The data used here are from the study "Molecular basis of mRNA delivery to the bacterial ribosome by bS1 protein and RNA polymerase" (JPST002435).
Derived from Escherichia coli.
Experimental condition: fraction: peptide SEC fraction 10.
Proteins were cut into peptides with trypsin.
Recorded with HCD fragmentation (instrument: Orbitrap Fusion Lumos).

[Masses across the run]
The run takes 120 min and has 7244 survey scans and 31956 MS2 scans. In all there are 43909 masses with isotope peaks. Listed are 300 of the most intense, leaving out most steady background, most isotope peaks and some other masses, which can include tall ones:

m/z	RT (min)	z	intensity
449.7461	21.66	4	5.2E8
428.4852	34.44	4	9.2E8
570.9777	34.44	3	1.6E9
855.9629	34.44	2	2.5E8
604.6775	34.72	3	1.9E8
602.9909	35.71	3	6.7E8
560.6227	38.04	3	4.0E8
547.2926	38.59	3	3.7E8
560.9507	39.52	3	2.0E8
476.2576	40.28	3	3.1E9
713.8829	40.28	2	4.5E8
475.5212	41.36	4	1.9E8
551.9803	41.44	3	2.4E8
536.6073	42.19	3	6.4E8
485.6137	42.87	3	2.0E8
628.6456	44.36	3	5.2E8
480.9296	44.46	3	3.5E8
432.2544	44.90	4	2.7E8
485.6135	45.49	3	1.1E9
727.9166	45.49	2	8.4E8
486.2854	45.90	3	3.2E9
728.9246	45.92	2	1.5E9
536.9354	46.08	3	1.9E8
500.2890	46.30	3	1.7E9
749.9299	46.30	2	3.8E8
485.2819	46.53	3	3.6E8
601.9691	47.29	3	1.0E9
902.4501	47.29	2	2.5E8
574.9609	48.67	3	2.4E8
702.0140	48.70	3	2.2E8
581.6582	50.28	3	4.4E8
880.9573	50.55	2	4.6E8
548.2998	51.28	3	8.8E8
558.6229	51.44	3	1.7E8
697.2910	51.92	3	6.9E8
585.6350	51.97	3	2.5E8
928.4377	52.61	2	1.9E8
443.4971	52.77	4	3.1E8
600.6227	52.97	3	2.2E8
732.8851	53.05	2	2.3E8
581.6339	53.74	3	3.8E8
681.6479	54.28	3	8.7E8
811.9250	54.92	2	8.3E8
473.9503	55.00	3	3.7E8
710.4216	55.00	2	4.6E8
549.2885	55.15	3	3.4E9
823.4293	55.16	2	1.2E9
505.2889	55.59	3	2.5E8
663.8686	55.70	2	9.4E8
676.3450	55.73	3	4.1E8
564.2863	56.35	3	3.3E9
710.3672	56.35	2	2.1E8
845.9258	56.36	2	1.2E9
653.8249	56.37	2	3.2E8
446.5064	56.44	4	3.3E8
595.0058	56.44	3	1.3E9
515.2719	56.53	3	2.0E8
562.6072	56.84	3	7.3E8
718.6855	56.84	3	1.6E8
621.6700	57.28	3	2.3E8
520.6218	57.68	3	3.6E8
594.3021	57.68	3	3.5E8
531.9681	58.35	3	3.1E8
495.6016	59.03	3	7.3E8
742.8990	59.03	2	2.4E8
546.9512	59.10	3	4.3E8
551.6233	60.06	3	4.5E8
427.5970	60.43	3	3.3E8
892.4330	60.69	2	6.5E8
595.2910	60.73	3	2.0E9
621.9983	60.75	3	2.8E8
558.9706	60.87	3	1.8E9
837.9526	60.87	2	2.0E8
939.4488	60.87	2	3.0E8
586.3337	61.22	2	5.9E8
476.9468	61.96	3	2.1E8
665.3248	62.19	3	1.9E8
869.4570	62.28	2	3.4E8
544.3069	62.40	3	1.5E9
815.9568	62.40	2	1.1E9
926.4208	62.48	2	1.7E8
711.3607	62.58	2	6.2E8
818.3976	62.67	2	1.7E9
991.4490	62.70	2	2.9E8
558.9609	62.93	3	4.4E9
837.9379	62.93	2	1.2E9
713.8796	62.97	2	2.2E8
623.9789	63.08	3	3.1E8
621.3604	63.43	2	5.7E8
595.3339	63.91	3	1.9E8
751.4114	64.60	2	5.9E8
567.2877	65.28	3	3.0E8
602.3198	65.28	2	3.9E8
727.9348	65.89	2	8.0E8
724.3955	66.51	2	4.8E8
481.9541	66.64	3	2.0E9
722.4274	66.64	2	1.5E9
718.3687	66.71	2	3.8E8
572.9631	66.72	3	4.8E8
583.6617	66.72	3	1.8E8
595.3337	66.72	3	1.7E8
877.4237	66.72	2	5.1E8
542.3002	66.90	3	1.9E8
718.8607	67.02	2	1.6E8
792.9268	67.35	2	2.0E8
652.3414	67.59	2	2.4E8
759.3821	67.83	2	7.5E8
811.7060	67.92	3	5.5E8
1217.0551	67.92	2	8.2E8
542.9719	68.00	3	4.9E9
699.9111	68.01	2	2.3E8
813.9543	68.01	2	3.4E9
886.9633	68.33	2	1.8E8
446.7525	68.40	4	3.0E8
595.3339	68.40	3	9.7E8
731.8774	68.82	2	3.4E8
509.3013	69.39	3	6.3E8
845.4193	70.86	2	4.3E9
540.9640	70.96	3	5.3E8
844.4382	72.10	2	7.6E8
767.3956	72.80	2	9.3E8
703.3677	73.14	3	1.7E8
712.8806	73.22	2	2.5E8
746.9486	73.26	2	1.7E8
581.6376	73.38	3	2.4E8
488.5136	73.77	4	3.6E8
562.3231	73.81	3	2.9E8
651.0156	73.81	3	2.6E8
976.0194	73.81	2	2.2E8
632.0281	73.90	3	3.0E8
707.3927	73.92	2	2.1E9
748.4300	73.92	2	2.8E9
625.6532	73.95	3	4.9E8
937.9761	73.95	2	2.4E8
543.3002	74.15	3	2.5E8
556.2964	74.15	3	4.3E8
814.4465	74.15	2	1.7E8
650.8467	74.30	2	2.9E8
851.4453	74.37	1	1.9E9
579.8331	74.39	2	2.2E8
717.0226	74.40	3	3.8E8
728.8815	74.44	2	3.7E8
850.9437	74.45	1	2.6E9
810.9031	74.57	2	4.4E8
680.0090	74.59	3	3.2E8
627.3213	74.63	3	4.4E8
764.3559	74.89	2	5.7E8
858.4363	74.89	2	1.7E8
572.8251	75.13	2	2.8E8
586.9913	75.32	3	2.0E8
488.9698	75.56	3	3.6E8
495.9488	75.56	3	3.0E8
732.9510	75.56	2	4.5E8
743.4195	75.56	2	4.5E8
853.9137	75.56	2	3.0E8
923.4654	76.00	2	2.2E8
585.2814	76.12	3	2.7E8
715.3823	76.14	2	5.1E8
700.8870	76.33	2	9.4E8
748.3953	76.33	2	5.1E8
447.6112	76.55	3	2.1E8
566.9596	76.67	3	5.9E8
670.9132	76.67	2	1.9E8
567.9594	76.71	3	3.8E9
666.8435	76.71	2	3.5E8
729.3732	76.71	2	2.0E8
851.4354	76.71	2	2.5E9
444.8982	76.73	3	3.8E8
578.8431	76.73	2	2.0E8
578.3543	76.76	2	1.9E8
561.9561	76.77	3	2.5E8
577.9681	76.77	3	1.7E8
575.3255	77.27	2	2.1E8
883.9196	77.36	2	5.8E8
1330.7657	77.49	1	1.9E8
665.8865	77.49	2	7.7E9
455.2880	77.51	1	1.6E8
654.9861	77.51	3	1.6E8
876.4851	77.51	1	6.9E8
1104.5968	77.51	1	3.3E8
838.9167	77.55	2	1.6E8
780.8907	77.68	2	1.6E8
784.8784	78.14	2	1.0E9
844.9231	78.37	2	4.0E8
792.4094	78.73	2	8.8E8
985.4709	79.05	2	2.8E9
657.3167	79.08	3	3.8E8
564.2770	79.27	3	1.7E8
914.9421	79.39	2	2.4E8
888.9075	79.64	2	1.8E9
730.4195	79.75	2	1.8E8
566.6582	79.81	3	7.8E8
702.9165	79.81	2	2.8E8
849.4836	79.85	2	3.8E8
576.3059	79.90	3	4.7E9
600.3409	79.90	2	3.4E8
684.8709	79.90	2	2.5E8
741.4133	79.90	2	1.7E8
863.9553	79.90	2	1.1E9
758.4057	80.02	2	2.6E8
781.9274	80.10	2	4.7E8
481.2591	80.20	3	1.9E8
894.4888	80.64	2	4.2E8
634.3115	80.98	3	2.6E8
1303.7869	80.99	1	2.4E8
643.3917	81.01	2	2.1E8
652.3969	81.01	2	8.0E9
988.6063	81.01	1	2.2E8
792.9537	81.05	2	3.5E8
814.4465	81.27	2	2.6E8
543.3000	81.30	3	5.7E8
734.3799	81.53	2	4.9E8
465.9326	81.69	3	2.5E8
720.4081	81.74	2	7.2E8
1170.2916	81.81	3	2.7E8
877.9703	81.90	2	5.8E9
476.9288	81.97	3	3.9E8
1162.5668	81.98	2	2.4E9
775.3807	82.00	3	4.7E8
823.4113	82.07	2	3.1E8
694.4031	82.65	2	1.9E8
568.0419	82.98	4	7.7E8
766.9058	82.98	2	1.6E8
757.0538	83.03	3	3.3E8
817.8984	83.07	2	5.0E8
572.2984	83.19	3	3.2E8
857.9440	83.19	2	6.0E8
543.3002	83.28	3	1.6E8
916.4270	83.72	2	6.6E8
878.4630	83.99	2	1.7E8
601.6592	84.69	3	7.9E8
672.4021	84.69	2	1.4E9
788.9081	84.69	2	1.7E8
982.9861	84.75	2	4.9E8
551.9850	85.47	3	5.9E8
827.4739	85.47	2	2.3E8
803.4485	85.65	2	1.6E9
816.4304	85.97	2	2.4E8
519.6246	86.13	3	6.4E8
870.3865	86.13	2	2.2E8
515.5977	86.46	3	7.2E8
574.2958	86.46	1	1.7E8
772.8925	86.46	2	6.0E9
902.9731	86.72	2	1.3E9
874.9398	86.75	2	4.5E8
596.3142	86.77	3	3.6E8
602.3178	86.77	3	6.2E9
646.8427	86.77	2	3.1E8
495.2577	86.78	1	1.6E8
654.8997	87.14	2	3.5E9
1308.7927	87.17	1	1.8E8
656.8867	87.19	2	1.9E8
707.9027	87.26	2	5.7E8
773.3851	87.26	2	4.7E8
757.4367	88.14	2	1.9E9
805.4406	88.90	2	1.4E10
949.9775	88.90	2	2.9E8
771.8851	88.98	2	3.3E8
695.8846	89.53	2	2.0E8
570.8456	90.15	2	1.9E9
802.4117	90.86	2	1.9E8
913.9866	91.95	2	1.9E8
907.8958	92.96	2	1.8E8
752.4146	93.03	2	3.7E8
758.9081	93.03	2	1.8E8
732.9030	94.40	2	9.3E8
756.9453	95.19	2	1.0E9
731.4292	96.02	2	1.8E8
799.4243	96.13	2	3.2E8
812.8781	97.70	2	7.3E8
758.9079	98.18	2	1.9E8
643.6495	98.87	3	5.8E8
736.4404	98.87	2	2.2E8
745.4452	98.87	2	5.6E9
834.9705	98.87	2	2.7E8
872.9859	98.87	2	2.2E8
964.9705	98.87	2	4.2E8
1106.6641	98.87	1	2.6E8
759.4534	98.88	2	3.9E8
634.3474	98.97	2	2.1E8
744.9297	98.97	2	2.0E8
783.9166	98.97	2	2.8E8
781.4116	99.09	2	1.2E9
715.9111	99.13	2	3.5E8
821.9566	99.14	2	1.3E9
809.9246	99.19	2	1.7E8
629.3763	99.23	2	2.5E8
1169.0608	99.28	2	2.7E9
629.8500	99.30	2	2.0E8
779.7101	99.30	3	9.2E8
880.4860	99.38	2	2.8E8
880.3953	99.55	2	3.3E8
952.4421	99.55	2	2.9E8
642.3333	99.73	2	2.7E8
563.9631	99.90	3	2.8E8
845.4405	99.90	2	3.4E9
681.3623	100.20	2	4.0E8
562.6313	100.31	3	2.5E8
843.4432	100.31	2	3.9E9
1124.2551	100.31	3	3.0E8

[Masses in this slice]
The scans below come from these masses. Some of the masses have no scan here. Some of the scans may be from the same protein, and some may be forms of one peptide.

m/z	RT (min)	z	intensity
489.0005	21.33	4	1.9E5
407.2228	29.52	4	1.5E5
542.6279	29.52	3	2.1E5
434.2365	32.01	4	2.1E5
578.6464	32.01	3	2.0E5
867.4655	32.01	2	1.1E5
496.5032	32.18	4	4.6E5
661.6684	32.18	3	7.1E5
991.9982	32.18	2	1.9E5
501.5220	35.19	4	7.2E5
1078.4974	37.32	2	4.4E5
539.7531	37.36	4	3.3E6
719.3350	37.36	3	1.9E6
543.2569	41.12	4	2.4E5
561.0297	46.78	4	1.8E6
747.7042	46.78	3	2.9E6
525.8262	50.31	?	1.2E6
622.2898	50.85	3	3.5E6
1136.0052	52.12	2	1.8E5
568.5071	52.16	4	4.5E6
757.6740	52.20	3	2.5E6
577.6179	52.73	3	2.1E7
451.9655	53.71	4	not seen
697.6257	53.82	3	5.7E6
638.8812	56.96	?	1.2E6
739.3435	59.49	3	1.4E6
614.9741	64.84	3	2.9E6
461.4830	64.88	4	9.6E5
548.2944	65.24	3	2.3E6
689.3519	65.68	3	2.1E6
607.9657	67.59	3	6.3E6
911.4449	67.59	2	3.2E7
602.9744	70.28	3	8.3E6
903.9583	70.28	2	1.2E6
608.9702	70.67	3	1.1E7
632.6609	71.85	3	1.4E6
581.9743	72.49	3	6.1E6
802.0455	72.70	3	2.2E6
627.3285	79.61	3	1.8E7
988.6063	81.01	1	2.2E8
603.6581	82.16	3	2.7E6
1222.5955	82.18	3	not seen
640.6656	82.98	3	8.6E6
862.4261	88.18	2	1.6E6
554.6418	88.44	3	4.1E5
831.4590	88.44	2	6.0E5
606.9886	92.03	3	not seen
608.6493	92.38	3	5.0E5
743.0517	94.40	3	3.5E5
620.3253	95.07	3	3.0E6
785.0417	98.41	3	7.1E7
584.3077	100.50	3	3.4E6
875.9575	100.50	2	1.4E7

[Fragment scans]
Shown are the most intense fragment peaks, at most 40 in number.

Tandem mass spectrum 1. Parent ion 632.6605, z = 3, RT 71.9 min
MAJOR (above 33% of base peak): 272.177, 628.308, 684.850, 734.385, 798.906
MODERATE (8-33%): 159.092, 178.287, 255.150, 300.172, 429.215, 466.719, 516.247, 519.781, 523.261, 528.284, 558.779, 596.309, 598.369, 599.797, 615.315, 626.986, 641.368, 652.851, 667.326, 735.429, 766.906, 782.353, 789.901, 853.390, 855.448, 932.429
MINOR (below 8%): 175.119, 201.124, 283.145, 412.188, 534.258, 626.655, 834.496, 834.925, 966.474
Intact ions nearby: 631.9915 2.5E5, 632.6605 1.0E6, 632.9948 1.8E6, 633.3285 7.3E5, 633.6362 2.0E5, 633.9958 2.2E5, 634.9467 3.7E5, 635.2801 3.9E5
Marked peaks: 159.092 -> imm(W); 175.119 -> y1; 272.177 -> a2; 300.172 -> b2; 429.215 -> b3; 519.781 -> y9²⁺; 528.284 -> b4; 596.309 -> y11-CH4SO²⁺; 598.369 -> y5; 599.797 -> y10²⁺; 626.655 -> p-H2O³⁺; 626.986 -> p-NH3³⁺; 628.308 -> y11²⁺; 641.368 -> b5; 652.851 -> y12-CH4SO²⁺; 684.850 -> y12²⁺; 734.385 -> y13²⁺; 735.429 -> y6; 766.906 -> y14-CH4SO²⁺; 789.901 -> y14-H2O²⁺; 798.906 -> y14²⁺; 834.496 -> y7; 855.448 -> y15²⁺
Call: WLEVLGC[Carbamidomethyl]GM[Oxidation]VHPNVLR
Posterior probability: 0.99

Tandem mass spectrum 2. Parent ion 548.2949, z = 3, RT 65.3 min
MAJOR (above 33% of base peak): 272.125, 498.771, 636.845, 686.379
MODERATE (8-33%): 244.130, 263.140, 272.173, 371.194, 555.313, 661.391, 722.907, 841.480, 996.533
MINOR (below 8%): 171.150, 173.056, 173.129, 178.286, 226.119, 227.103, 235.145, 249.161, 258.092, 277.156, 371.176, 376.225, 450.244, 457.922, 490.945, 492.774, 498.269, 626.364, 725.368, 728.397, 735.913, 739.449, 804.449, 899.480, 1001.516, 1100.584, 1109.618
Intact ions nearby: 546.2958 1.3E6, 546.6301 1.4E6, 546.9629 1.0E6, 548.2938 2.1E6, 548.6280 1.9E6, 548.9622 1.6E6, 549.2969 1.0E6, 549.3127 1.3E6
Marked peaks: 173.056 -> b2; 227.103 -> internal-PE; 235.145 -> internal-VY-CO; 244.130 -> a3; 249.161 -> internal-YL-CO; 258.092 -> internal-PC[Carbamidomethyl]; 263.140 -> internal-VY; 272.125 -> b3; 272.173 -> y2; 277.156 -> internal-YL; 371.176 -> internal-LPC[Carbamidomethyl]; 371.194 -> b4; 376.225 -> internal-VYL; 450.244 -> y7²⁺; 457.922 -> y11³⁺; 490.945 -> y12³⁺; 498.269 -> y4; 498.771 -> y8²⁺; 555.313 -> y9²⁺; 626.364 -> y5; 636.845 -> y10²⁺; 686.379 -> y11²⁺; 725.368 -> internal-PC[Carbamidomethyl]IKPE; 735.913 -> y12²⁺; 739.449 -> y6; 899.480 -> y7; 996.533 -> y8; 1109.618 -> y9
Call: DGVVYLPC[Carbamidomethyl]IKPEPR
Posterior probability: 0.99

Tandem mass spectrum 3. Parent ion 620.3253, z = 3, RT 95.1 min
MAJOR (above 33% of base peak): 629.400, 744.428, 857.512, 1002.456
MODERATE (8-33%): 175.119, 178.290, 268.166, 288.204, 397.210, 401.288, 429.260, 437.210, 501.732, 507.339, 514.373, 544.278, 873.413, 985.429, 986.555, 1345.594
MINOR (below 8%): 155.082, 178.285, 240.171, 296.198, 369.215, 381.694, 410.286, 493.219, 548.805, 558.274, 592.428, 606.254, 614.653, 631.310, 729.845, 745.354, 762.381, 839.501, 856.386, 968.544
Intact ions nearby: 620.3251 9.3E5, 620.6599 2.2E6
Marked peaks: 155.082 -> b2; 175.119 -> y1; 240.171 -> a3; 268.166 -> b3; 288.204 -> y2; 369.215 -> a4; 397.210 -> b4; 401.288 -> y3; 429.260 -> y7²⁺; 514.373 -> y4; 544.278 -> b5; 548.805 -> y9-H2O²⁺; 614.653 -> p-NH3³⁺; 629.400 -> y5; 631.310 -> b6; 744.428 -> y6; 745.354 -> b7; 839.501 -> y7-H2O; 856.386 -> b8-NH3; 857.512 -> y7; 873.413 -> b8; 968.544 -> y8-H2O; 985.429 -> b9-NH3; 986.555 -> y8; 1002.456 -> b9; 1345.594 -> b12
Call: GPIEFSNQELDDLIIR
Posterior probability: 0.95

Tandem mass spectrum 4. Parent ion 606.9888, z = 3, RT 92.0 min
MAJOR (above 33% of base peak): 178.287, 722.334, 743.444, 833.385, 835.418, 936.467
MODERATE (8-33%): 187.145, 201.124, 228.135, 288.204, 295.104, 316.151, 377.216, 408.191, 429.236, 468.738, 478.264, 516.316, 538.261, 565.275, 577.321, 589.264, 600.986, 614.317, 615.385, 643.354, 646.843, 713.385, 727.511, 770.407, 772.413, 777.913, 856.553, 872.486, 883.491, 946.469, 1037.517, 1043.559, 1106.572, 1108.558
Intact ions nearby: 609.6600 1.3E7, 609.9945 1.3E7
Marked peaks: 228.135 -> internal-AVG; 316.151 -> b3; 377.216 -> y3; 429.236 -> b4; 468.738 -> y8²⁺; 478.264 -> y4; 600.986 -> p-H2O³⁺; 614.317 -> b6; 713.385 -> b7; 722.334 -> y6; 770.407 -> b8; 835.418 -> y7; 883.491 -> b9; 936.467 -> y8; 1106.572 -> y10
Call: SDILNAVGITLDETTTR
Posterior probability: 0.99

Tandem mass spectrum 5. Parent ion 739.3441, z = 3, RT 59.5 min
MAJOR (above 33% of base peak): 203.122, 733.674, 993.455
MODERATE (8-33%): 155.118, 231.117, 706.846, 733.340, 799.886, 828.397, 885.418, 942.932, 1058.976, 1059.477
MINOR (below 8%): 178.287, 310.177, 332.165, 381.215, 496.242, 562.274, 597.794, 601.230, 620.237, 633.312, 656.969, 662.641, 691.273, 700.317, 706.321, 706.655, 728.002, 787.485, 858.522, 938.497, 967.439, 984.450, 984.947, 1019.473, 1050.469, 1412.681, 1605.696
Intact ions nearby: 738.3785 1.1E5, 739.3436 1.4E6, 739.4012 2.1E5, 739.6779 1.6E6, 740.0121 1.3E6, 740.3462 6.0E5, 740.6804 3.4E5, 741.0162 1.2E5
Marked peaks: 203.122 -> a2; 231.117 -> b2; 310.177 -> y2; 332.165 -> b3; 381.215 -> y3; 496.242 -> y4; 562.274 -> y10²⁺; 597.794 -> y11²⁺; 601.230 -> b6-NH3; 633.312 -> y12²⁺; 662.641 -> y18³⁺; 706.321 -> y19³⁺; 706.655 -> y19³⁺ isotope; 706.846 -> y13²⁺; 733.340 -> p-H2O³⁺; 733.674 -> p-NH3³⁺; 799.886 -> y14²⁺; 828.397 -> y15²⁺; 885.418 -> y16²⁺; 942.932 -> y17²⁺; 967.439 -> y9; 984.450 -> y18-H2O²⁺; 984.947 -> y18-NH3²⁺; 993.455 -> y18²⁺; 1050.469 -> y19-NH3²⁺; 1058.976 -> y19²⁺; 1059.477 -> y19²⁺ isotope; 1412.681 -> y13
Call: VMTDNGWFAARPSGTEDAYK
Posterior probability: 0.99

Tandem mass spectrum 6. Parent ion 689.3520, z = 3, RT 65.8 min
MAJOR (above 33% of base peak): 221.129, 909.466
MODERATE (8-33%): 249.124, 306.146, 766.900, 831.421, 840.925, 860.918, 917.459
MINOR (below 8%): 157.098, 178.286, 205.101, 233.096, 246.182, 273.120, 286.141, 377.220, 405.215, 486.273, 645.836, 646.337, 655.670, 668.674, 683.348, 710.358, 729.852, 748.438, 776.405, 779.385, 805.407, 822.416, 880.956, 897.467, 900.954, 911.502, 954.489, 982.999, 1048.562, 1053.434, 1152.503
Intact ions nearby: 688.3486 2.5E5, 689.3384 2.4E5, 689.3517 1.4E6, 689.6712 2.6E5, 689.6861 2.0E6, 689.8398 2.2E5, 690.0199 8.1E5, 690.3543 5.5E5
Marked peaks: 157.098 -> internal-GV; 221.129 -> a2; 246.182 -> y2; 249.124 -> b2; 286.141 -> internal-GVE; 306.146 -> b3; 377.220 -> a4; 405.215 -> b4; 645.836 -> y10²⁺; 646.337 -> y10²⁺ isotope; 655.670 -> y16³⁺; 683.348 -> p-H2O³⁺; 710.358 -> y11²⁺; 748.438 -> y6; 766.900 -> y12²⁺; 822.416 -> y13-H2O²⁺; 831.421 -> y13²⁺; 880.956 -> y14²⁺; 900.954 -> y15-NH3²⁺; 909.466 -> y15²⁺; 911.502 -> y7; 982.999 -> y16²⁺; 1048.562 -> y8
Call: TFGVEIENQHYQQFVVK
Posterior probability: 0.99

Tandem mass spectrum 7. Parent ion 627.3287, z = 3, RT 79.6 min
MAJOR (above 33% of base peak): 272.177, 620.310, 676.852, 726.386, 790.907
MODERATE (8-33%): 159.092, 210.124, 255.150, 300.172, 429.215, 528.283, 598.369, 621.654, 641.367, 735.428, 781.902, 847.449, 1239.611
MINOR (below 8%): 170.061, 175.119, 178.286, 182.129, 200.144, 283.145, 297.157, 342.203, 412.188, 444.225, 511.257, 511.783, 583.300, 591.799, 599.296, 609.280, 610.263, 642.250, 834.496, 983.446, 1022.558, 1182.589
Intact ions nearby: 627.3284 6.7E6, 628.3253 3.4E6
Compared with scan 1, this peptide measures about 16.00 Da lighter. Recurring here: that scan's b2, b3, b4, b5, y1, y5, y6 and y7. Moved by the same mass, divided by the ion's charge: that scan's y9²⁺ to 511.783, y10²⁺ to 591.799, y11²⁺ to 620.310, y12²⁺ to 676.852, y13²⁺ to 726.386.
Marked peaks: 159.092 -> imm(W); 175.119 -> y1; 272.177 -> a2; 300.172 -> b2; 342.203 -> internal-LEV; 429.215 -> b3; 511.783 -> y9²⁺; 528.283 -> b4; 591.799 -> y10²⁺; 598.369 -> y5; 620.310 -> y11²⁺; 621.654 -> p-NH3³⁺; 641.367 -> b5; 676.852 -> y12²⁺; 726.386 -> y13²⁺; 735.428 -> y6; 781.902 -> y14-H2O²⁺; 790.907 -> y14²⁺; 834.496 -> y7; 847.449 -> y15²⁺; 1022.558 -> y9; 1182.589 -> y10; 1239.611 -> y11
Call: WLEVLGC[Carbamidomethyl]GMVHPNVLR
Posterior probability: 0.99

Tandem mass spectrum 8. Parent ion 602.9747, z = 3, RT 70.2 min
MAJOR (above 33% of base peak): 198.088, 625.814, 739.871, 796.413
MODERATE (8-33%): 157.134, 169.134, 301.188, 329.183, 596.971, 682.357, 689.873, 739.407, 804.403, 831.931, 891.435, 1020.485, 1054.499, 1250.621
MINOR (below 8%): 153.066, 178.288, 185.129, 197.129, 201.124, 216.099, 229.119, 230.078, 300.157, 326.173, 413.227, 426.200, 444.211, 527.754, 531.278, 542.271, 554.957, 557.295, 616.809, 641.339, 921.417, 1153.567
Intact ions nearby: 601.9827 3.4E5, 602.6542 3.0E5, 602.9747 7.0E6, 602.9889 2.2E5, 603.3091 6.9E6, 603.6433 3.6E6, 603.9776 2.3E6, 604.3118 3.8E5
Marked peaks: 157.134 -> internal-AI-CO; 169.134 -> internal-PV-CO; 185.129 -> internal-AI; 197.129 -> internal-PV; 198.088 -> b3-H2O; 201.124 -> internal-ID-CO; 216.099 -> b3; 229.119 -> internal-ID; 300.157 -> internal-AID; 301.188 -> a4; 326.173 -> internal-DLP; 329.183 -> b4; 413.227 -> y3; 426.200 -> b5-H2O; 444.211 -> b5; 527.754 -> y8²⁺; 531.278 -> y13³⁺; 542.271 -> y4; 554.957 -> y14³⁺; 557.295 -> b6; 596.971 -> p-H2O³⁺; 616.809 -> y10-H2O²⁺; 625.814 -> y10²⁺; 641.339 -> y5; 682.357 -> y11²⁺; 739.871 -> y12²⁺; 796.413 -> y13²⁺; 804.403 -> y6; 831.931 -> y14²⁺; 891.435 -> y7; 1054.499 -> y8; 1153.567 -> y9; 1250.621 -> y10
Call: GSAIDLPVYSYVEHTR
Posterior probability: 0.99

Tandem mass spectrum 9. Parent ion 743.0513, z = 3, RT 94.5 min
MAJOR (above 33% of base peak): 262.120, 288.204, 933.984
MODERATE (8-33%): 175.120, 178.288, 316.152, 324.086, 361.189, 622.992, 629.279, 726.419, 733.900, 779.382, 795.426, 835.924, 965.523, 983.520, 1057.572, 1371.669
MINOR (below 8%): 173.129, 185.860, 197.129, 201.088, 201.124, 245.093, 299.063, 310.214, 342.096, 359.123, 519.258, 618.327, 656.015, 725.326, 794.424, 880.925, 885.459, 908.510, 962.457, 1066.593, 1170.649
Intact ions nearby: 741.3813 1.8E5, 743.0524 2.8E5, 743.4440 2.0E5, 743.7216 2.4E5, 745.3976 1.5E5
Marked peaks: 197.129 -> internal-VP; 245.093 -> b2-NH3; 262.120 -> b2; 310.214 -> internal-PVL; 361.189 -> b3; 519.258 -> y4; 618.327 -> y5; 622.992 -> y15³⁺; 656.015 -> y16³⁺; 779.382 -> y12²⁺; 835.924 -> y13²⁺; 885.459 -> y14²⁺; 933.984 -> y15²⁺; 965.523 -> y8; 983.520 -> y16²⁺; 1371.669 -> y11
Call: FNVPVLWDQYPHIVGWEK
Posterior probability: 0.99

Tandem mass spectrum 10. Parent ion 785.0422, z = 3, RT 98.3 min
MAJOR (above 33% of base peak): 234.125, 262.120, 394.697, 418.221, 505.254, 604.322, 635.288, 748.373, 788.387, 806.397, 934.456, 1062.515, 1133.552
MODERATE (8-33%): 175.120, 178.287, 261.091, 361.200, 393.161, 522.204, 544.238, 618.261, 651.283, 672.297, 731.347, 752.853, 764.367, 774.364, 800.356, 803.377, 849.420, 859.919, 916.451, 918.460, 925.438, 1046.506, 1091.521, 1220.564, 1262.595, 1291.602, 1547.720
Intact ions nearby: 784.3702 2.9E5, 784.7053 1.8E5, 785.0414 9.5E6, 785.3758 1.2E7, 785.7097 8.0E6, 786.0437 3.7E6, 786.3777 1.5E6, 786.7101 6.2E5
Marked peaks: -
Call: no reliable match

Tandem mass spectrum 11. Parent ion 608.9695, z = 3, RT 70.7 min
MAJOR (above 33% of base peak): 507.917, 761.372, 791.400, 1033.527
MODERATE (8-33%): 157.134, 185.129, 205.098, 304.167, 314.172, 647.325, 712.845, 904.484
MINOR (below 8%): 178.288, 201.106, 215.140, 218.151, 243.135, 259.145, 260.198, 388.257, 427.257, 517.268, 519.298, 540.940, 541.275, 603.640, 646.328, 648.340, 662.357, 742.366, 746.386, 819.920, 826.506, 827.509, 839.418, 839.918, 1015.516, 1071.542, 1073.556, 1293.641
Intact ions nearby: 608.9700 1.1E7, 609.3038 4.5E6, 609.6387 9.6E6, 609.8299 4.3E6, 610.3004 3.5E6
Marked peaks: 205.098 -> b2; 218.151 -> y2; 304.167 -> b3; 507.917 -> y15³⁺; 540.940 -> y16³⁺; 541.275 -> y16³⁺ isotope; 647.325 -> y13²⁺; 712.845 -> y14²⁺; 761.372 -> y15²⁺; 839.418 -> y17²⁺; 839.918 -> y17²⁺ isotope; 1073.556 -> y11; 1293.641 -> y13
Call: FGVPMGYGGPHAAFFAAK
Posterior probability: 0.90

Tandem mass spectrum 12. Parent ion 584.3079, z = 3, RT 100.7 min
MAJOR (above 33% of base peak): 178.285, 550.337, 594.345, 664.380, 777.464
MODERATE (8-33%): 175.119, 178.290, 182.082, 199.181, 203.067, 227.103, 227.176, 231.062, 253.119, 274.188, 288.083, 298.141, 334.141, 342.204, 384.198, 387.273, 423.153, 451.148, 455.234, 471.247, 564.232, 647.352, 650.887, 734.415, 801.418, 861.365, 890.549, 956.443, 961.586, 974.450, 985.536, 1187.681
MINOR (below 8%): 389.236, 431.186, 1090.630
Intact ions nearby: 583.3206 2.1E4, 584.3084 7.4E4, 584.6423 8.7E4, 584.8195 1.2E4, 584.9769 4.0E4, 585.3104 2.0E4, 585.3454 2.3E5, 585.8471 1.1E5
Marked peaks: 175.119 -> y1; 199.181 -> internal-LL-CO; 203.067 -> a2; 227.103 -> internal-PE; 227.176 -> internal-LL; 231.062 -> b2; 274.188 -> y2; 288.083 -> b3; 298.141 -> internal-PEA; 387.273 -> y3; 389.236 -> y6²⁺; 423.153 -> a4; 451.148 -> b4; 550.337 -> y4; 564.232 -> b5; 594.345 -> y10²⁺; 647.352 -> y5-NH3; 650.887 -> y11²⁺; 664.380 -> y5; 777.464 -> y6; 861.365 -> b8; 890.549 -> y7; 956.443 -> b9-H2O; 961.586 -> y8; 974.450 -> b9; 1090.630 -> y9; 1187.681 -> y10
Call: DDGYLPEALLNYLVR
Posterior probability: 0.99

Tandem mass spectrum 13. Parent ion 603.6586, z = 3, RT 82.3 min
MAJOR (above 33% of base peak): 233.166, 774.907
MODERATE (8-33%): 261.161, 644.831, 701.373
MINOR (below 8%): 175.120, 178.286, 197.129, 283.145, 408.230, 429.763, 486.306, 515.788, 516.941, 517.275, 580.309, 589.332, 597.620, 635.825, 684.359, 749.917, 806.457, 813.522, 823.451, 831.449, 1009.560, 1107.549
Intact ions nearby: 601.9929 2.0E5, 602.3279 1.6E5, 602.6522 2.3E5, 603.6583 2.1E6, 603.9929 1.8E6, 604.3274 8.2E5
Marked peaks: 175.120 -> y1; 233.166 -> a2; 261.161 -> b2; 408.230 -> b3; 429.763 -> y7²⁺; 515.788 -> y9²⁺; 516.941 -> y13³⁺; 517.275 -> y13³⁺ isotope; 580.309 -> y10²⁺; 635.825 -> y11-H2O²⁺; 644.831 -> y11²⁺; 701.373 -> y12²⁺; 774.907 -> y13²⁺; 831.449 -> y14²⁺
Call: FIFLEEGDIAEITRR
Posterior probability: 0.99

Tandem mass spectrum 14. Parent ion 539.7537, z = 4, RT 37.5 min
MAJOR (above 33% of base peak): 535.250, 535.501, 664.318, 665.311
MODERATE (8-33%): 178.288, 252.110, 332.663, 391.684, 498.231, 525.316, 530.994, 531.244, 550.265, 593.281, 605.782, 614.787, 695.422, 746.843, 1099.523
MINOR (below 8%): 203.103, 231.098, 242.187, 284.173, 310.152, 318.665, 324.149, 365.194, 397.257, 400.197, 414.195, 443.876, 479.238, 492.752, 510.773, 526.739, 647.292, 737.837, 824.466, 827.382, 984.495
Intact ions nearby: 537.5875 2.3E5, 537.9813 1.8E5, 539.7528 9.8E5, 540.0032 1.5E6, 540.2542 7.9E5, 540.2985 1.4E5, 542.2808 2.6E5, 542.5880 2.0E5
Marked peaks: 203.103 -> internal-TE-CO; 231.098 -> internal-TE; 252.110 -> b2; 284.173 -> y2; 324.149 -> b7-NH3²⁺; 332.663 -> b7²⁺; 365.194 -> b3; 397.257 -> y3; 414.195 -> b8²⁺; 443.876 -> y11³⁺; 479.238 -> b5; 492.752 -> y8²⁺; 498.231 -> y12³⁺; 525.316 -> y4; 535.250 -> p-H2O⁴⁺; 535.501 -> p-NH3⁴⁺; 550.265 -> y9²⁺; 593.281 -> b6; 605.782 -> y10-H2O²⁺; 614.787 -> y10²⁺; 647.292 -> b7-NH3; 664.318 -> b7; 665.311 -> y11²⁺; 695.422 -> y6; 737.837 -> y12-H2O²⁺; 746.843 -> y12²⁺; 824.466 -> y7; 827.382 -> b8; 984.495 -> y8; 1099.523 -> y9
Call: NHIGGNAYTEDC[Carbamidomethyl]EGIQIHK
Posterior probability: 0.99

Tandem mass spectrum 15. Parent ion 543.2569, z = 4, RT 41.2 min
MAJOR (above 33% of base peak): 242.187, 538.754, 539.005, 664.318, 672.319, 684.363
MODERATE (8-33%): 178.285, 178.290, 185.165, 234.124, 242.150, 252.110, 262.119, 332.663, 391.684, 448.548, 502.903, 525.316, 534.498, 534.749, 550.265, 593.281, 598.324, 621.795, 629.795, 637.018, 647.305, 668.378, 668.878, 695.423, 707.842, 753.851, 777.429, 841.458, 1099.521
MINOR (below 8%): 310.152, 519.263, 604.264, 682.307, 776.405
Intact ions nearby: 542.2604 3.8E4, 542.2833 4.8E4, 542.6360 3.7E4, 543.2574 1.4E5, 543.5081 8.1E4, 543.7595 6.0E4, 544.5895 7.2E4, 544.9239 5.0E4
Marked peaks: 242.150 -> internal-IQ; 252.110 -> b2; 332.663 -> b7²⁺; 448.548 -> y11³⁺; 502.903 -> y12³⁺; 525.316 -> y4; 538.754 -> p-H2O⁴⁺; 539.005 -> p-NH3⁴⁺; 550.265 -> y9²⁺; 593.281 -> b6; 621.795 -> y10²⁺; 664.318 -> b7; 672.319 -> y11²⁺; 695.423 -> y6; 753.851 -> y12²⁺; 1099.521 -> y9
Call: NHIGGNAYTE[Methyl]DC[Carbamidomethyl]EGIQIHK
Posterior probability: 0.40

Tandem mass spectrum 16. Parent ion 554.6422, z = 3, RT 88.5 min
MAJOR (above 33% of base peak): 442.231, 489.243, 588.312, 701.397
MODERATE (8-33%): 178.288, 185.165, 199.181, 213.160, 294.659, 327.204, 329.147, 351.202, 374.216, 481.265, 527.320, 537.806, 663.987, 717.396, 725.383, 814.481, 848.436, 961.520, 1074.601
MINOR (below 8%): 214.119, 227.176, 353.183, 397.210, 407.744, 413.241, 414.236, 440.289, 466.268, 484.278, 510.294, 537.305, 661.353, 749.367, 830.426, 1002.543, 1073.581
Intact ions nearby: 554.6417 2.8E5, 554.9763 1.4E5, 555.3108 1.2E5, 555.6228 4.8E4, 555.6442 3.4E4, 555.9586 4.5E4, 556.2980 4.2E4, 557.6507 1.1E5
Marked peaks: 185.165 -> a2; 199.181 -> internal-LL-CO; 213.160 -> b2; 227.176 -> internal-LL; 294.659 -> y5²⁺; 351.202 -> y6²⁺; 374.216 -> y3; 407.744 -> y7²⁺; 489.243 -> y4; 588.312 -> y5; 701.397 -> y6; 717.396 -> b7; 725.383 -> y13²⁺; 814.481 -> y7; 830.426 -> b8-H2O; 848.436 -> b8; 961.520 -> b9; 1002.543 -> y9; 1073.581 -> y10; 1074.601 -> b10
Call: VLFTQAGMLLVDQAR
Posterior probability: 0.99

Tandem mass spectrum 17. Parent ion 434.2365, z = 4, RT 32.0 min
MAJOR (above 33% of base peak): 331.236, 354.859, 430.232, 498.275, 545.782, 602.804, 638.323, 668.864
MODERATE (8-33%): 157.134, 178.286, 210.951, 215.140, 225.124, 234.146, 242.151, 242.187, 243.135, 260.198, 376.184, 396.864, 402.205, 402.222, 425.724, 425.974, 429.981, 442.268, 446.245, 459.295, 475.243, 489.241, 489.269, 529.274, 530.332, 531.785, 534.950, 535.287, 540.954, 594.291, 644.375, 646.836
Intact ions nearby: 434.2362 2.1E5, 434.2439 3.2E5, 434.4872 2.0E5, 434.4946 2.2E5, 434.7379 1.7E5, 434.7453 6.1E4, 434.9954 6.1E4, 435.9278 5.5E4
Marked peaks: 215.140 -> a2; 225.124 -> b2-H2O; 242.151 -> internal-GAL; 242.187 -> y2-H2O; 243.135 -> b2; 260.198 -> y2; 331.236 -> y3; 402.205 -> b11³⁺; 429.981 -> p-NH3⁴⁺; 430.232 -> p-NH3⁴⁺ isotope; 442.268 -> y4-NH3; 459.295 -> y4; 489.241 -> b9²⁺; 530.332 -> y5; 540.954 -> y15³⁺; 545.782 -> b10²⁺; 594.291 -> b11-NH3²⁺; 602.804 -> b11²⁺; 638.323 -> b12²⁺; 644.375 -> y6
Call: IEEHDKPGALNAQALK
Posterior probability: 0.99

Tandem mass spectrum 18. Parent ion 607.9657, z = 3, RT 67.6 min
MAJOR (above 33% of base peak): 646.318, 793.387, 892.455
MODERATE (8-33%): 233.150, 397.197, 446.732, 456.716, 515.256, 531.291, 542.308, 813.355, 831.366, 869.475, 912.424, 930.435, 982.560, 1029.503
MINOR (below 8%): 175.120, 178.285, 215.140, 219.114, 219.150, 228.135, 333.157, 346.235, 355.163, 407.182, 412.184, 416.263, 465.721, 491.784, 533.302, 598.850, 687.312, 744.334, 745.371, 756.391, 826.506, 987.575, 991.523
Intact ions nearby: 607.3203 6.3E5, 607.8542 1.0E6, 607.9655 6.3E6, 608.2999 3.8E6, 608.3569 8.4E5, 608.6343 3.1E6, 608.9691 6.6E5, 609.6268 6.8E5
Marked peaks: 175.120 -> y1; 219.114 -> b2; 333.157 -> b3; 355.163 -> internal-PQE; 397.197 -> y6²⁺; 412.184 -> internal-PQEG; 416.263 -> y3; 446.732 -> y7²⁺; 531.291 -> y4; 646.318 -> y5; 687.312 -> b6; 744.334 -> b7; 745.371 -> y13²⁺; 793.387 -> y6; 813.355 -> b8-H2O; 831.366 -> b8; 892.455 -> y7; 912.424 -> b9-H2O; 930.435 -> b9; 991.523 -> y8; 1029.503 -> b10
Call: FANPQEGSVVFDDQIR
Posterior probability: 0.99

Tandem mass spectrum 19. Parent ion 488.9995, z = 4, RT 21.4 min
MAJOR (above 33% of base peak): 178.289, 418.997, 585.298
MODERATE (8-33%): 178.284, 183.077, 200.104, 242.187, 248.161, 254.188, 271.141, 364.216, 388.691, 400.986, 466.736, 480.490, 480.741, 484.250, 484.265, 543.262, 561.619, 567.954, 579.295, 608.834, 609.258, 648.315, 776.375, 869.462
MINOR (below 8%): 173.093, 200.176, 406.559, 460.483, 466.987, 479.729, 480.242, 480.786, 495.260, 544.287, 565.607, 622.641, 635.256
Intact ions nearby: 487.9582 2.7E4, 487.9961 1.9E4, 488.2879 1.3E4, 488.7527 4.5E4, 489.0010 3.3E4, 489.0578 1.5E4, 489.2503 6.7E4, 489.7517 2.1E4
Marked peaks: 183.077 -> b2-NH3; 200.104 -> b2; 271.141 -> b3; 484.265 -> y4; 561.619 -> y16³⁺; 585.298 -> y17³⁺; 608.834 -> y12²⁺; 869.462 -> y9
Call: AQAAEEHPLHGGTGIAHTR
Posterior probability: 0.85

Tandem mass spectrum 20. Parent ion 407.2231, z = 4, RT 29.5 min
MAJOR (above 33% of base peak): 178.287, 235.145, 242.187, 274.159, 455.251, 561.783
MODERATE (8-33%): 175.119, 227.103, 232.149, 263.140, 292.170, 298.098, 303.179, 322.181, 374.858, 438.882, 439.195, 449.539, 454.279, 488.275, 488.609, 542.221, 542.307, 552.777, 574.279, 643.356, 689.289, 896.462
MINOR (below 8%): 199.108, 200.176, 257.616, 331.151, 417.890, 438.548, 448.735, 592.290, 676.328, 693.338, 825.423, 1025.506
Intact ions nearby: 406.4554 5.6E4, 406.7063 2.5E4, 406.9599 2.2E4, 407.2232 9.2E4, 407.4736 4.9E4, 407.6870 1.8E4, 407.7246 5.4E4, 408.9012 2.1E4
Marked peaks: 235.145 -> a2; 263.140 -> b2; 374.858 -> y11³⁺; 448.735 -> y9²⁺; 454.279 -> y4; 455.251 -> y13³⁺; 488.275 -> y14³⁺; 488.609 -> y14³⁺ isotope; 552.777 -> y11-H2O²⁺; 561.783 -> y11²⁺; 825.423 -> y8; 896.462 -> y9; 1025.506 -> y10
Call: YVLKPEAGNAEHAVK
Posterior probability: 0.99

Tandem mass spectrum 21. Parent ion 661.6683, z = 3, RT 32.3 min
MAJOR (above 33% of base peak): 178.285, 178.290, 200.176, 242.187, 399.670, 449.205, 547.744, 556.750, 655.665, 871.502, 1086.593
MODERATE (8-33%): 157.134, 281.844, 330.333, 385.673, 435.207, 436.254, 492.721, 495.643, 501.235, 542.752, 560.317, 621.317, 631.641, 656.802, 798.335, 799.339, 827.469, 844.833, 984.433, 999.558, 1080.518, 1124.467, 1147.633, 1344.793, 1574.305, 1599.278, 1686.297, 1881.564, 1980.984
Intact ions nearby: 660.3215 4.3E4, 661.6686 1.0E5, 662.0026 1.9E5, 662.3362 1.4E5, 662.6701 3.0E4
Marked peaks: 399.670 -> b7²⁺; 436.254 -> y8²⁺; 449.205 -> b8²⁺; 492.721 -> b9²⁺; 547.744 -> b10-H2O²⁺; 556.750 -> b10²⁺; 560.317 -> y5; 655.665 -> p-H2O³⁺; 798.335 -> b7; 799.339 -> b7 isotope; 871.502 -> y8; 984.433 -> b9; 999.558 -> y9; 1086.593 -> y10
Call: RAADSC[Carbamidomethyl]HVSQPTLSGQIR
Posterior probability: 0.90

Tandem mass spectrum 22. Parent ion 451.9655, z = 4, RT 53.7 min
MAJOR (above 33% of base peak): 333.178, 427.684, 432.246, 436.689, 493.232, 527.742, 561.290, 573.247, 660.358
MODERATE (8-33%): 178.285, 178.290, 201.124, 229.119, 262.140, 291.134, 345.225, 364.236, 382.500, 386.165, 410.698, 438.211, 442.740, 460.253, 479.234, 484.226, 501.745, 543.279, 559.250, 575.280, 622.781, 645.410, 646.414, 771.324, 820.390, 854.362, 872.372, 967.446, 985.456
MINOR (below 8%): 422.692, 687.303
Marked peaks: 201.124 -> internal-VE-CO; 229.119 -> internal-VE; 262.140 -> y2; 333.178 -> y3; 382.500 -> b9³⁺; 386.165 -> b6²⁺; 410.698 -> y7²⁺; 427.684 -> b7-H2O²⁺; 432.246 -> y4; 436.689 -> b7²⁺; 484.226 -> b8-H2O²⁺; 493.232 -> b8²⁺; 543.279 -> y5-H2O; 561.290 -> y5; 573.247 -> b9²⁺; 575.280 -> y10²⁺; 622.781 -> b10²⁺; 660.358 -> y6; 687.303 -> b11²⁺; 771.324 -> b6; 820.390 -> y7; 854.362 -> b7-H2O; 872.372 -> b7; 967.446 -> b8-H2O; 985.456 -> b8
Call: HAHYFDTLC[Carbamidomethyl]VEVADK
Posterior probability: 0.99

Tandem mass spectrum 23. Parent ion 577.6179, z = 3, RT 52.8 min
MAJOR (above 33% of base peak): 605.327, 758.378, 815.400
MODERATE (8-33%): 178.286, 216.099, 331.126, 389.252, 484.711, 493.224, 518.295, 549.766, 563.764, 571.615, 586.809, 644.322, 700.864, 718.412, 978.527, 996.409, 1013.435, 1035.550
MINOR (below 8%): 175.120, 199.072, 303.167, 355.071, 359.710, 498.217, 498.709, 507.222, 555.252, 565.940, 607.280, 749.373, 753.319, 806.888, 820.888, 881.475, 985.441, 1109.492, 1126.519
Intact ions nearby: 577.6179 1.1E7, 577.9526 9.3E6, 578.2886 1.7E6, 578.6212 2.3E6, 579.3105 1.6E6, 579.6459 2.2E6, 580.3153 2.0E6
Marked peaks: -
Call: not identified

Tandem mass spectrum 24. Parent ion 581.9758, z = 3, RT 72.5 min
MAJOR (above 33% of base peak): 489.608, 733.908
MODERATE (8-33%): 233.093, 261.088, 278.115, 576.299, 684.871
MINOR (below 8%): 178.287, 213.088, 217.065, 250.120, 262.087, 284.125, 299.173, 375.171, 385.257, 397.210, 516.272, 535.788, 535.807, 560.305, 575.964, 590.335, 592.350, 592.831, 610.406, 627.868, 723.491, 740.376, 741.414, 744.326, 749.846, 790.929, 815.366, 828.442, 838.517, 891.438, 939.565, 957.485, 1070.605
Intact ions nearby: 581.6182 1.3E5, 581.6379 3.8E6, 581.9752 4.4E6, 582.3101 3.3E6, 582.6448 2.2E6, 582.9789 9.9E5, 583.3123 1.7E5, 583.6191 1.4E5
Marked peaks: 213.088 -> internal-PD; 250.120 -> a2; 261.088 -> b2-NH3; 278.115 -> b2; 284.125 -> internal-PDA; 375.171 -> b3; 385.257 -> y3; 397.210 -> internal-PDAL; 489.608 -> y13³⁺; 535.807 -> y9²⁺; 576.299 -> p-NH3³⁺; 592.350 -> y10²⁺; 610.406 -> y5; 627.868 -> y11²⁺; 723.491 -> y6; 733.908 -> y13²⁺; 790.929 -> y14²⁺; 838.517 -> y7; 939.565 -> y8; 1070.605 -> y9
Call: YNPDALMTDLPKPLR
Posterior probability: 0.99

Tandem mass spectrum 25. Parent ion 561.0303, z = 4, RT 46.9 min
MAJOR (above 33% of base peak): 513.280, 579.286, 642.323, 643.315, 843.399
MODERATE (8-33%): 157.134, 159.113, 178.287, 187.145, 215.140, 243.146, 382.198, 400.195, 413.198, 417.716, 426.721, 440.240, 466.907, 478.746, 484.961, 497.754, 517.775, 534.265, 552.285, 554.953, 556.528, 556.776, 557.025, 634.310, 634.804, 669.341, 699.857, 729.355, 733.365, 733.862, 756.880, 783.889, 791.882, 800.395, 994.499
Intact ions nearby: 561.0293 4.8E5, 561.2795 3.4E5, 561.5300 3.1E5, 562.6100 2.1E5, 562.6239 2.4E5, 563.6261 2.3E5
Marked peaks: 400.195 -> b3; 413.198 -> b7-H2O²⁺; 440.240 -> y8²⁺; 466.907 -> y12³⁺; 478.746 -> b8²⁺; 497.754 -> y9²⁺; 513.280 -> b4; 534.265 -> b9-NH3²⁺; 556.528 -> p-H2O⁴⁺; 556.776 -> p-NH3⁴⁺; 557.025 -> p-NH3⁴⁺ isotope; 579.286 -> y10²⁺; 634.310 -> y11-H2O²⁺; 634.804 -> y11-NH3²⁺; 642.323 -> b5; 643.315 -> y11²⁺; 699.857 -> y12²⁺; 729.355 -> b6; 756.880 -> y13²⁺; 791.882 -> y14-NH3²⁺; 800.395 -> y14²⁺; 843.399 -> b7; 994.499 -> y9
Call: RQDIESNLQYDAGDKGIYR
Posterior probability: 0.99

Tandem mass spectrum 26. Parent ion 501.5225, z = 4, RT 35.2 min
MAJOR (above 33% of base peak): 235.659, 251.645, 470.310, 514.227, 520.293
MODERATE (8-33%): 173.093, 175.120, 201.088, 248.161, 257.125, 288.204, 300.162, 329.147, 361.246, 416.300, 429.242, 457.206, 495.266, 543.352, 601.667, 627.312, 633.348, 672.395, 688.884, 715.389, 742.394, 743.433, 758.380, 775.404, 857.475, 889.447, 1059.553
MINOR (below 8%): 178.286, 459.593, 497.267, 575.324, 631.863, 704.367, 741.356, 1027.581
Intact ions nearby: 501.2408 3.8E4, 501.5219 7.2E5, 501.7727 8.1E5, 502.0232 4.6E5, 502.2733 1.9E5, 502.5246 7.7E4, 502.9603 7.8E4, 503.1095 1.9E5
Marked peaks: -
Call: none found

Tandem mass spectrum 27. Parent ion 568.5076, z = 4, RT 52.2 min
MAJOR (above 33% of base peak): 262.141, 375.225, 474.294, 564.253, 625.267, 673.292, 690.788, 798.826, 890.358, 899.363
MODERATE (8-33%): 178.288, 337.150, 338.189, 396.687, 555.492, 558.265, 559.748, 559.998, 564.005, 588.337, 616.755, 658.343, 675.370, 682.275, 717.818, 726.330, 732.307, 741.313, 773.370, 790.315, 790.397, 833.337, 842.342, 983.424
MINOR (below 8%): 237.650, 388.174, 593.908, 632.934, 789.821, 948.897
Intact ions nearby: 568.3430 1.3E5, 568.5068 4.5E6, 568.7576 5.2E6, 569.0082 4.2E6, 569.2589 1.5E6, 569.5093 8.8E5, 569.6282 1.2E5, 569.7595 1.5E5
Marked peaks: 237.650 -> y4²⁺; 262.141 -> y2; 337.150 -> b6²⁺; 338.189 -> y6²⁺; 375.225 -> y3; 474.294 -> y4; 558.265 -> b5; 564.005 -> p-H2O⁴⁺; 564.253 -> p-NH3⁴⁺; 588.337 -> y5; 616.755 -> b10-NH3²⁺; 625.267 -> b10²⁺; 632.934 -> b16³⁺; 658.343 -> y6-NH3; 673.292 -> b6; 675.370 -> y6; 682.275 -> b11-NH3²⁺; 690.788 -> b11²⁺; 717.818 -> y12-NH3²⁺; 726.330 -> y12²⁺; 732.307 -> b12-H2O²⁺; 741.313 -> b12²⁺; 773.370 -> y7-NH3; 789.821 -> b13-H2O²⁺; 790.315 -> b13-NH3²⁺; 790.397 -> y7; 798.826 -> b13²⁺; 833.337 -> b14-H2O²⁺; 842.342 -> b14²⁺; 890.358 -> b15-H2O²⁺; 899.363 -> b15²⁺; 948.897 -> b16²⁺; 983.424 -> b8
Call: TREGNDFYHEMTDSNVIDK
Posterior probability: 0.99

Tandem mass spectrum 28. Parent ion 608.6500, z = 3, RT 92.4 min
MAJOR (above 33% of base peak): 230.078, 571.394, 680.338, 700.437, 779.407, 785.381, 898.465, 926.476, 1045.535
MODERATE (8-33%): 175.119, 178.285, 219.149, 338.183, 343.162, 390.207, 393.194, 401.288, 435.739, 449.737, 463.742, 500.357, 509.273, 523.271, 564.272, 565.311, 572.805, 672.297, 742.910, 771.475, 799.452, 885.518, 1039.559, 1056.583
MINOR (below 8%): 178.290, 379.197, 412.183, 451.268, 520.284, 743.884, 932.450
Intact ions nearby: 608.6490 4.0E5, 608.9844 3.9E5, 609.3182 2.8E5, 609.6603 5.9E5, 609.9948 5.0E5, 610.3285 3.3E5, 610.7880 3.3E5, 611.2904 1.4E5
Marked peaks: 175.119 -> y1; 230.078 -> internal-DN; 338.183 -> y2; 343.162 -> internal-DNI; 390.207 -> y6²⁺; 393.194 -> b7²⁺; 449.737 -> b8²⁺; 451.268 -> y3; 463.742 -> y7²⁺; 520.284 -> y8²⁺; 523.271 -> b9²⁺; 565.311 -> y4; 572.805 -> b10²⁺; 672.297 -> b6; 680.338 -> y5; 743.884 -> b13²⁺; 779.407 -> y6; 785.381 -> b7; 898.465 -> b8; 926.476 -> y7; 1039.559 -> y8; 1045.535 -> b9
Call: DEGRDVLLFVDNIYR
Posterior probability: 0.99

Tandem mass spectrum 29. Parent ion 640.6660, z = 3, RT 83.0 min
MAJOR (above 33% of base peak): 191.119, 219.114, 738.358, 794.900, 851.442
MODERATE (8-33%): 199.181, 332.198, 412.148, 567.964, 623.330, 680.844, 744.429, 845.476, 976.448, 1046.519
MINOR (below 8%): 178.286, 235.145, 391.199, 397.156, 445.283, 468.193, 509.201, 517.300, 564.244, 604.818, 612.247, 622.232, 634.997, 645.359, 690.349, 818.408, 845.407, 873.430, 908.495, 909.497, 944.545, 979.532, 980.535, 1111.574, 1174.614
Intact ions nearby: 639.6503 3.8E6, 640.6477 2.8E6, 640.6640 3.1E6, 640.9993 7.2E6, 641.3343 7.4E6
Marked peaks: 191.119 -> a2; 219.114 -> b2; 332.198 -> b3; 445.283 -> b4; 567.964 -> y14³⁺; 623.330 -> y10²⁺; 680.844 -> y11²⁺; 690.349 -> y5; 738.358 -> y12²⁺; 794.900 -> y13²⁺; 818.408 -> y6; 851.442 -> y14²⁺; 1046.519 -> y8; 1174.614 -> y9
Call: AFLIDDAKDIQEEWVK
Posterior probability: 0.99

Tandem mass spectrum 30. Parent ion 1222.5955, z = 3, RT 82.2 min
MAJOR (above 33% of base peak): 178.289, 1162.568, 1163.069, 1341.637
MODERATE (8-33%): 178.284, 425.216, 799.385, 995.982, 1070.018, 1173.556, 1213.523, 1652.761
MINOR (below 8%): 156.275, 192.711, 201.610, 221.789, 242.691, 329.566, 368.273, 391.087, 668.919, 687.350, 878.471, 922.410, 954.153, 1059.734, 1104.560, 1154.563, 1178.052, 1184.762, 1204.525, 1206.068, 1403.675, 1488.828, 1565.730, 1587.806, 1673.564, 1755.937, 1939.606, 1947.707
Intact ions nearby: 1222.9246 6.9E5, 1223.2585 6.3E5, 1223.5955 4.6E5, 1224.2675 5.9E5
Marked peaks: -
Call: unknown

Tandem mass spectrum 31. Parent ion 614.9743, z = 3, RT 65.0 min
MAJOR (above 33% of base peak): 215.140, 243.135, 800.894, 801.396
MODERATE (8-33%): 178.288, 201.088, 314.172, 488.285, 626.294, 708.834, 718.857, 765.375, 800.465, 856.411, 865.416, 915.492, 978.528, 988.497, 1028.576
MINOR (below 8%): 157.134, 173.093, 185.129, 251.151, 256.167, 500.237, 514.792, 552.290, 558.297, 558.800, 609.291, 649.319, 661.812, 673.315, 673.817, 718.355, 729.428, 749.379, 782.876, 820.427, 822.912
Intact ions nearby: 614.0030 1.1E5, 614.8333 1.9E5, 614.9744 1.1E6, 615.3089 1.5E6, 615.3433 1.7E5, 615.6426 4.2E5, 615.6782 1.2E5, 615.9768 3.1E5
Marked peaks: 157.134 -> internal-AL-CO; 173.093 -> internal-EA-CO; 185.129 -> internal-AL; 201.088 -> internal-EA; 215.140 -> a2; 243.135 -> b2; 256.167 -> internal-ALA; 314.172 -> b3; 673.315 -> y11²⁺; 673.817 -> y11²⁺ isotope; 708.834 -> y12²⁺; 765.375 -> y13²⁺; 782.876 -> b14²⁺; 800.894 -> y14²⁺; 801.396 -> y14²⁺ isotope; 856.411 -> y15-H2O²⁺; 865.416 -> y15²⁺
Call: IEALAEDFSDKHHALF
Posterior probability: 0.90

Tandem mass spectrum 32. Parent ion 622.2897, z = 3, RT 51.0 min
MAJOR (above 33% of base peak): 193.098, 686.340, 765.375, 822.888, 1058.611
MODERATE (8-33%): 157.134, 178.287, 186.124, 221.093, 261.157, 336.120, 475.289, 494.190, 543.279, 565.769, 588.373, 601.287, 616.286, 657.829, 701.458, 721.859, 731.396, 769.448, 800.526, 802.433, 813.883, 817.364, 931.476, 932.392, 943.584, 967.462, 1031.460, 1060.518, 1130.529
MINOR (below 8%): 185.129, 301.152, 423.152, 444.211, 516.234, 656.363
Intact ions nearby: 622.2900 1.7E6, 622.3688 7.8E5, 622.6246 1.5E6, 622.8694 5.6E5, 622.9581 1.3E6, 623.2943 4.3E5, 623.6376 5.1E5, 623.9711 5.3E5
Marked peaks: 157.134 -> internal-LA-CO; 185.129 -> internal-LA; 193.098 -> a2; 221.093 -> b2; 336.120 -> b3; 423.152 -> b4; 494.190 -> b5; 516.234 -> y9²⁺; 565.769 -> y10²⁺; 601.287 -> y11²⁺; 616.286 -> p-H2O³⁺; 657.829 -> y12²⁺; 686.340 -> y13²⁺; 721.859 -> y14²⁺; 765.375 -> y15²⁺; 813.883 -> y16-H2O²⁺; 817.364 -> y7; 822.888 -> y16²⁺; 932.392 -> y8; 967.462 -> y9-CH4SO; 1031.460 -> y9; 1130.529 -> y10
Call: GYDSAGLAVVDAEGHM[Oxidation]TR
Posterior probability: 0.99

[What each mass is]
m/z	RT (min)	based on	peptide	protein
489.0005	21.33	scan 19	AQAAEEHPLHGGTGIAHTR	glmS
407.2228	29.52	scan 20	YVLKPEAGNAEHAVK	pgm
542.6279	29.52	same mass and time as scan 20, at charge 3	YVLKPEAGNAEHAVK	pgm
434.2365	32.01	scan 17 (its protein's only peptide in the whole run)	IEEHDKPGALNAQALK	rbn (rests on one peptide)
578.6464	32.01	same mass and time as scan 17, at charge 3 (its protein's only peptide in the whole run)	IEEHDKPGALNAQALK	rbn (rests on one peptide)
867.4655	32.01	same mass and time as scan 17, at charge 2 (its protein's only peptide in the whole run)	IEEHDKPGALNAQALK	rbn (rests on one peptide)
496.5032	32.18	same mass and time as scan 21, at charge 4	RAADSC[Carbamidomethyl]HVSQPTLSGQIR	oxyR
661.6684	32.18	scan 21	RAADSC[Carbamidomethyl]HVSQPTLSGQIR	oxyR
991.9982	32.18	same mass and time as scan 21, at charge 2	RAADSC[Carbamidomethyl]HVSQPTLSGQIR	oxyR
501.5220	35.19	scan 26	no label	-
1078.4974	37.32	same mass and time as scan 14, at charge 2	NHIGGNAYTEDC[Carbamidomethyl]EGIQIHK	glf
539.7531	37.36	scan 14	NHIGGNAYTEDC[Carbamidomethyl]EGIQIHK	glf
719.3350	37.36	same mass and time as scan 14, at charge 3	NHIGGNAYTEDC[Carbamidomethyl]EGIQIHK	glf
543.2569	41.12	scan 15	NHIGGNAYTE[Methyl]DC[Carbamidomethyl]EGIQIHK (only a guess)	glf, if the peptide is right
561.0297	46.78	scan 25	RQDIESNLQYDAGDKGIYR	glmS
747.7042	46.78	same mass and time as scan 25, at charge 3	RQDIESNLQYDAGDKGIYR	glmS
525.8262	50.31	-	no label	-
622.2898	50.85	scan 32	GYDSAGLAVVDAEGHM[Oxidation]TR	glmS
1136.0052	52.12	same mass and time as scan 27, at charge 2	TREGNDFYHEMTDSNVIDK	atpD
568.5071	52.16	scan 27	TREGNDFYHEMTDSNVIDK	atpD
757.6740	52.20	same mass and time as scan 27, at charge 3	TREGNDFYHEMTDSNVIDK	atpD
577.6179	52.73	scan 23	no label	-
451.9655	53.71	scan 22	HAHYFDTLC[Carbamidomethyl]VEVADK	gcvP
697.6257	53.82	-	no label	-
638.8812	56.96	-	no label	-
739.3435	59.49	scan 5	VMTDNGWFAARPSGTEDAYK	pgm
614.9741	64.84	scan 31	IEALAEDFSDKHHALF	glmS
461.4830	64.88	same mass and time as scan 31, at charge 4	IEALAEDFSDKHHALF	glmS
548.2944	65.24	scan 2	DGVVYLPC[Carbamidomethyl]IKPEPR	oxyR
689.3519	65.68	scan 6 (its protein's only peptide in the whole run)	TFGVEIENQHYQQFVVK	aroA (rests on one peptide)
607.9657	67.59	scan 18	FANPQEGSVVFDDQIR	gltX
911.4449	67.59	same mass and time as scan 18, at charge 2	FANPQEGSVVFDDQIR	gltX
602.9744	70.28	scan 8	GSAIDLPVYSYVEHTR	udk
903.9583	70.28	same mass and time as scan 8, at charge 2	GSAIDLPVYSYVEHTR	udk
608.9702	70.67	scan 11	FGVPMGYGGPHAAFFAAK	gcvP
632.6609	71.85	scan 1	WLEVLGC[Carbamidomethyl]GM[Oxidation]VHPNVLR	pheS
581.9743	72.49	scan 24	YNPDALMTDLPKPLR	rhlB
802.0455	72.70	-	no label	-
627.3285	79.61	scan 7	WLEVLGC[Carbamidomethyl]GMVHPNVLR	pheS
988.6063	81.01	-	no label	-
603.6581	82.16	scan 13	FIFLEEGDIAEITRR	glmS
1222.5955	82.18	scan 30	no label	-
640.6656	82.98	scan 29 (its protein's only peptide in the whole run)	AFLIDDAKDIQEEWVK	ispH (rests on one peptide)
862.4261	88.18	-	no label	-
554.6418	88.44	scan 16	VLFTQAGMLLVDQAR	oxyR
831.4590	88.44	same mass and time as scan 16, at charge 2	VLFTQAGMLLVDQAR	oxyR
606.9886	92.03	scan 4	SDILNAVGITLDETTTR	gcvP
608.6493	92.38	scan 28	DEGRDVLLFVDNIYR	atpD
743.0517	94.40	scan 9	FNVPVLWDQYPHIVGWEK	ybfF
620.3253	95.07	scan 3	GPIEFSNQELDDLIIR	gltX
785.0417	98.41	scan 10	no label	-
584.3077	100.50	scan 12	DDGYLPEALLNYLVR	gltX
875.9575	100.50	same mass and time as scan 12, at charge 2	DDGYLPEALLNYLVR	gltX

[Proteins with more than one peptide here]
- Scans 2, 16 and 21: 3 peptides of Hydrogen peroxide-inducible genes activator (oxyR, P0ACQ6). These scans cover residues 20-37, 55-69 and 252-265 of its 305 residues.
- Scans 3, 12 and 18: 3 peptides of Glutamate--tRNA ligase (gltX, Q8XBN2). These scans cover residues 142-173 and 252-266 of its 471 residues.
- Scans 4, 11 and 22: 3 peptides of Glycine dehydrogenase (decarboxylating) (gcvP, P33195). These scans cover residues 273-290, 384-398 and 414-430 of its 957 residues.
- Scans 5 and 20: 2 peptides of Phosphoglucomutase (pgm, P36938). These scans cover residues 27-41 and 497-516 of its 546 residues.
- Scans 13, 19, 25, 31 and 32: 5 peptides of Glutamine--fructose-6-phosphate aminotransferase [isomerizing] (glmS, Q8XEG2). These scans cover residues 28-45, 56-74, 204-218, 232-250 and 455-470 of its 609 residues.
- Scans 27 and 28: 2 peptides of ATP synthase subunit beta (atpD, P0ABB6). These scans cover residues 184-202 and 233-247 of its 460 residues.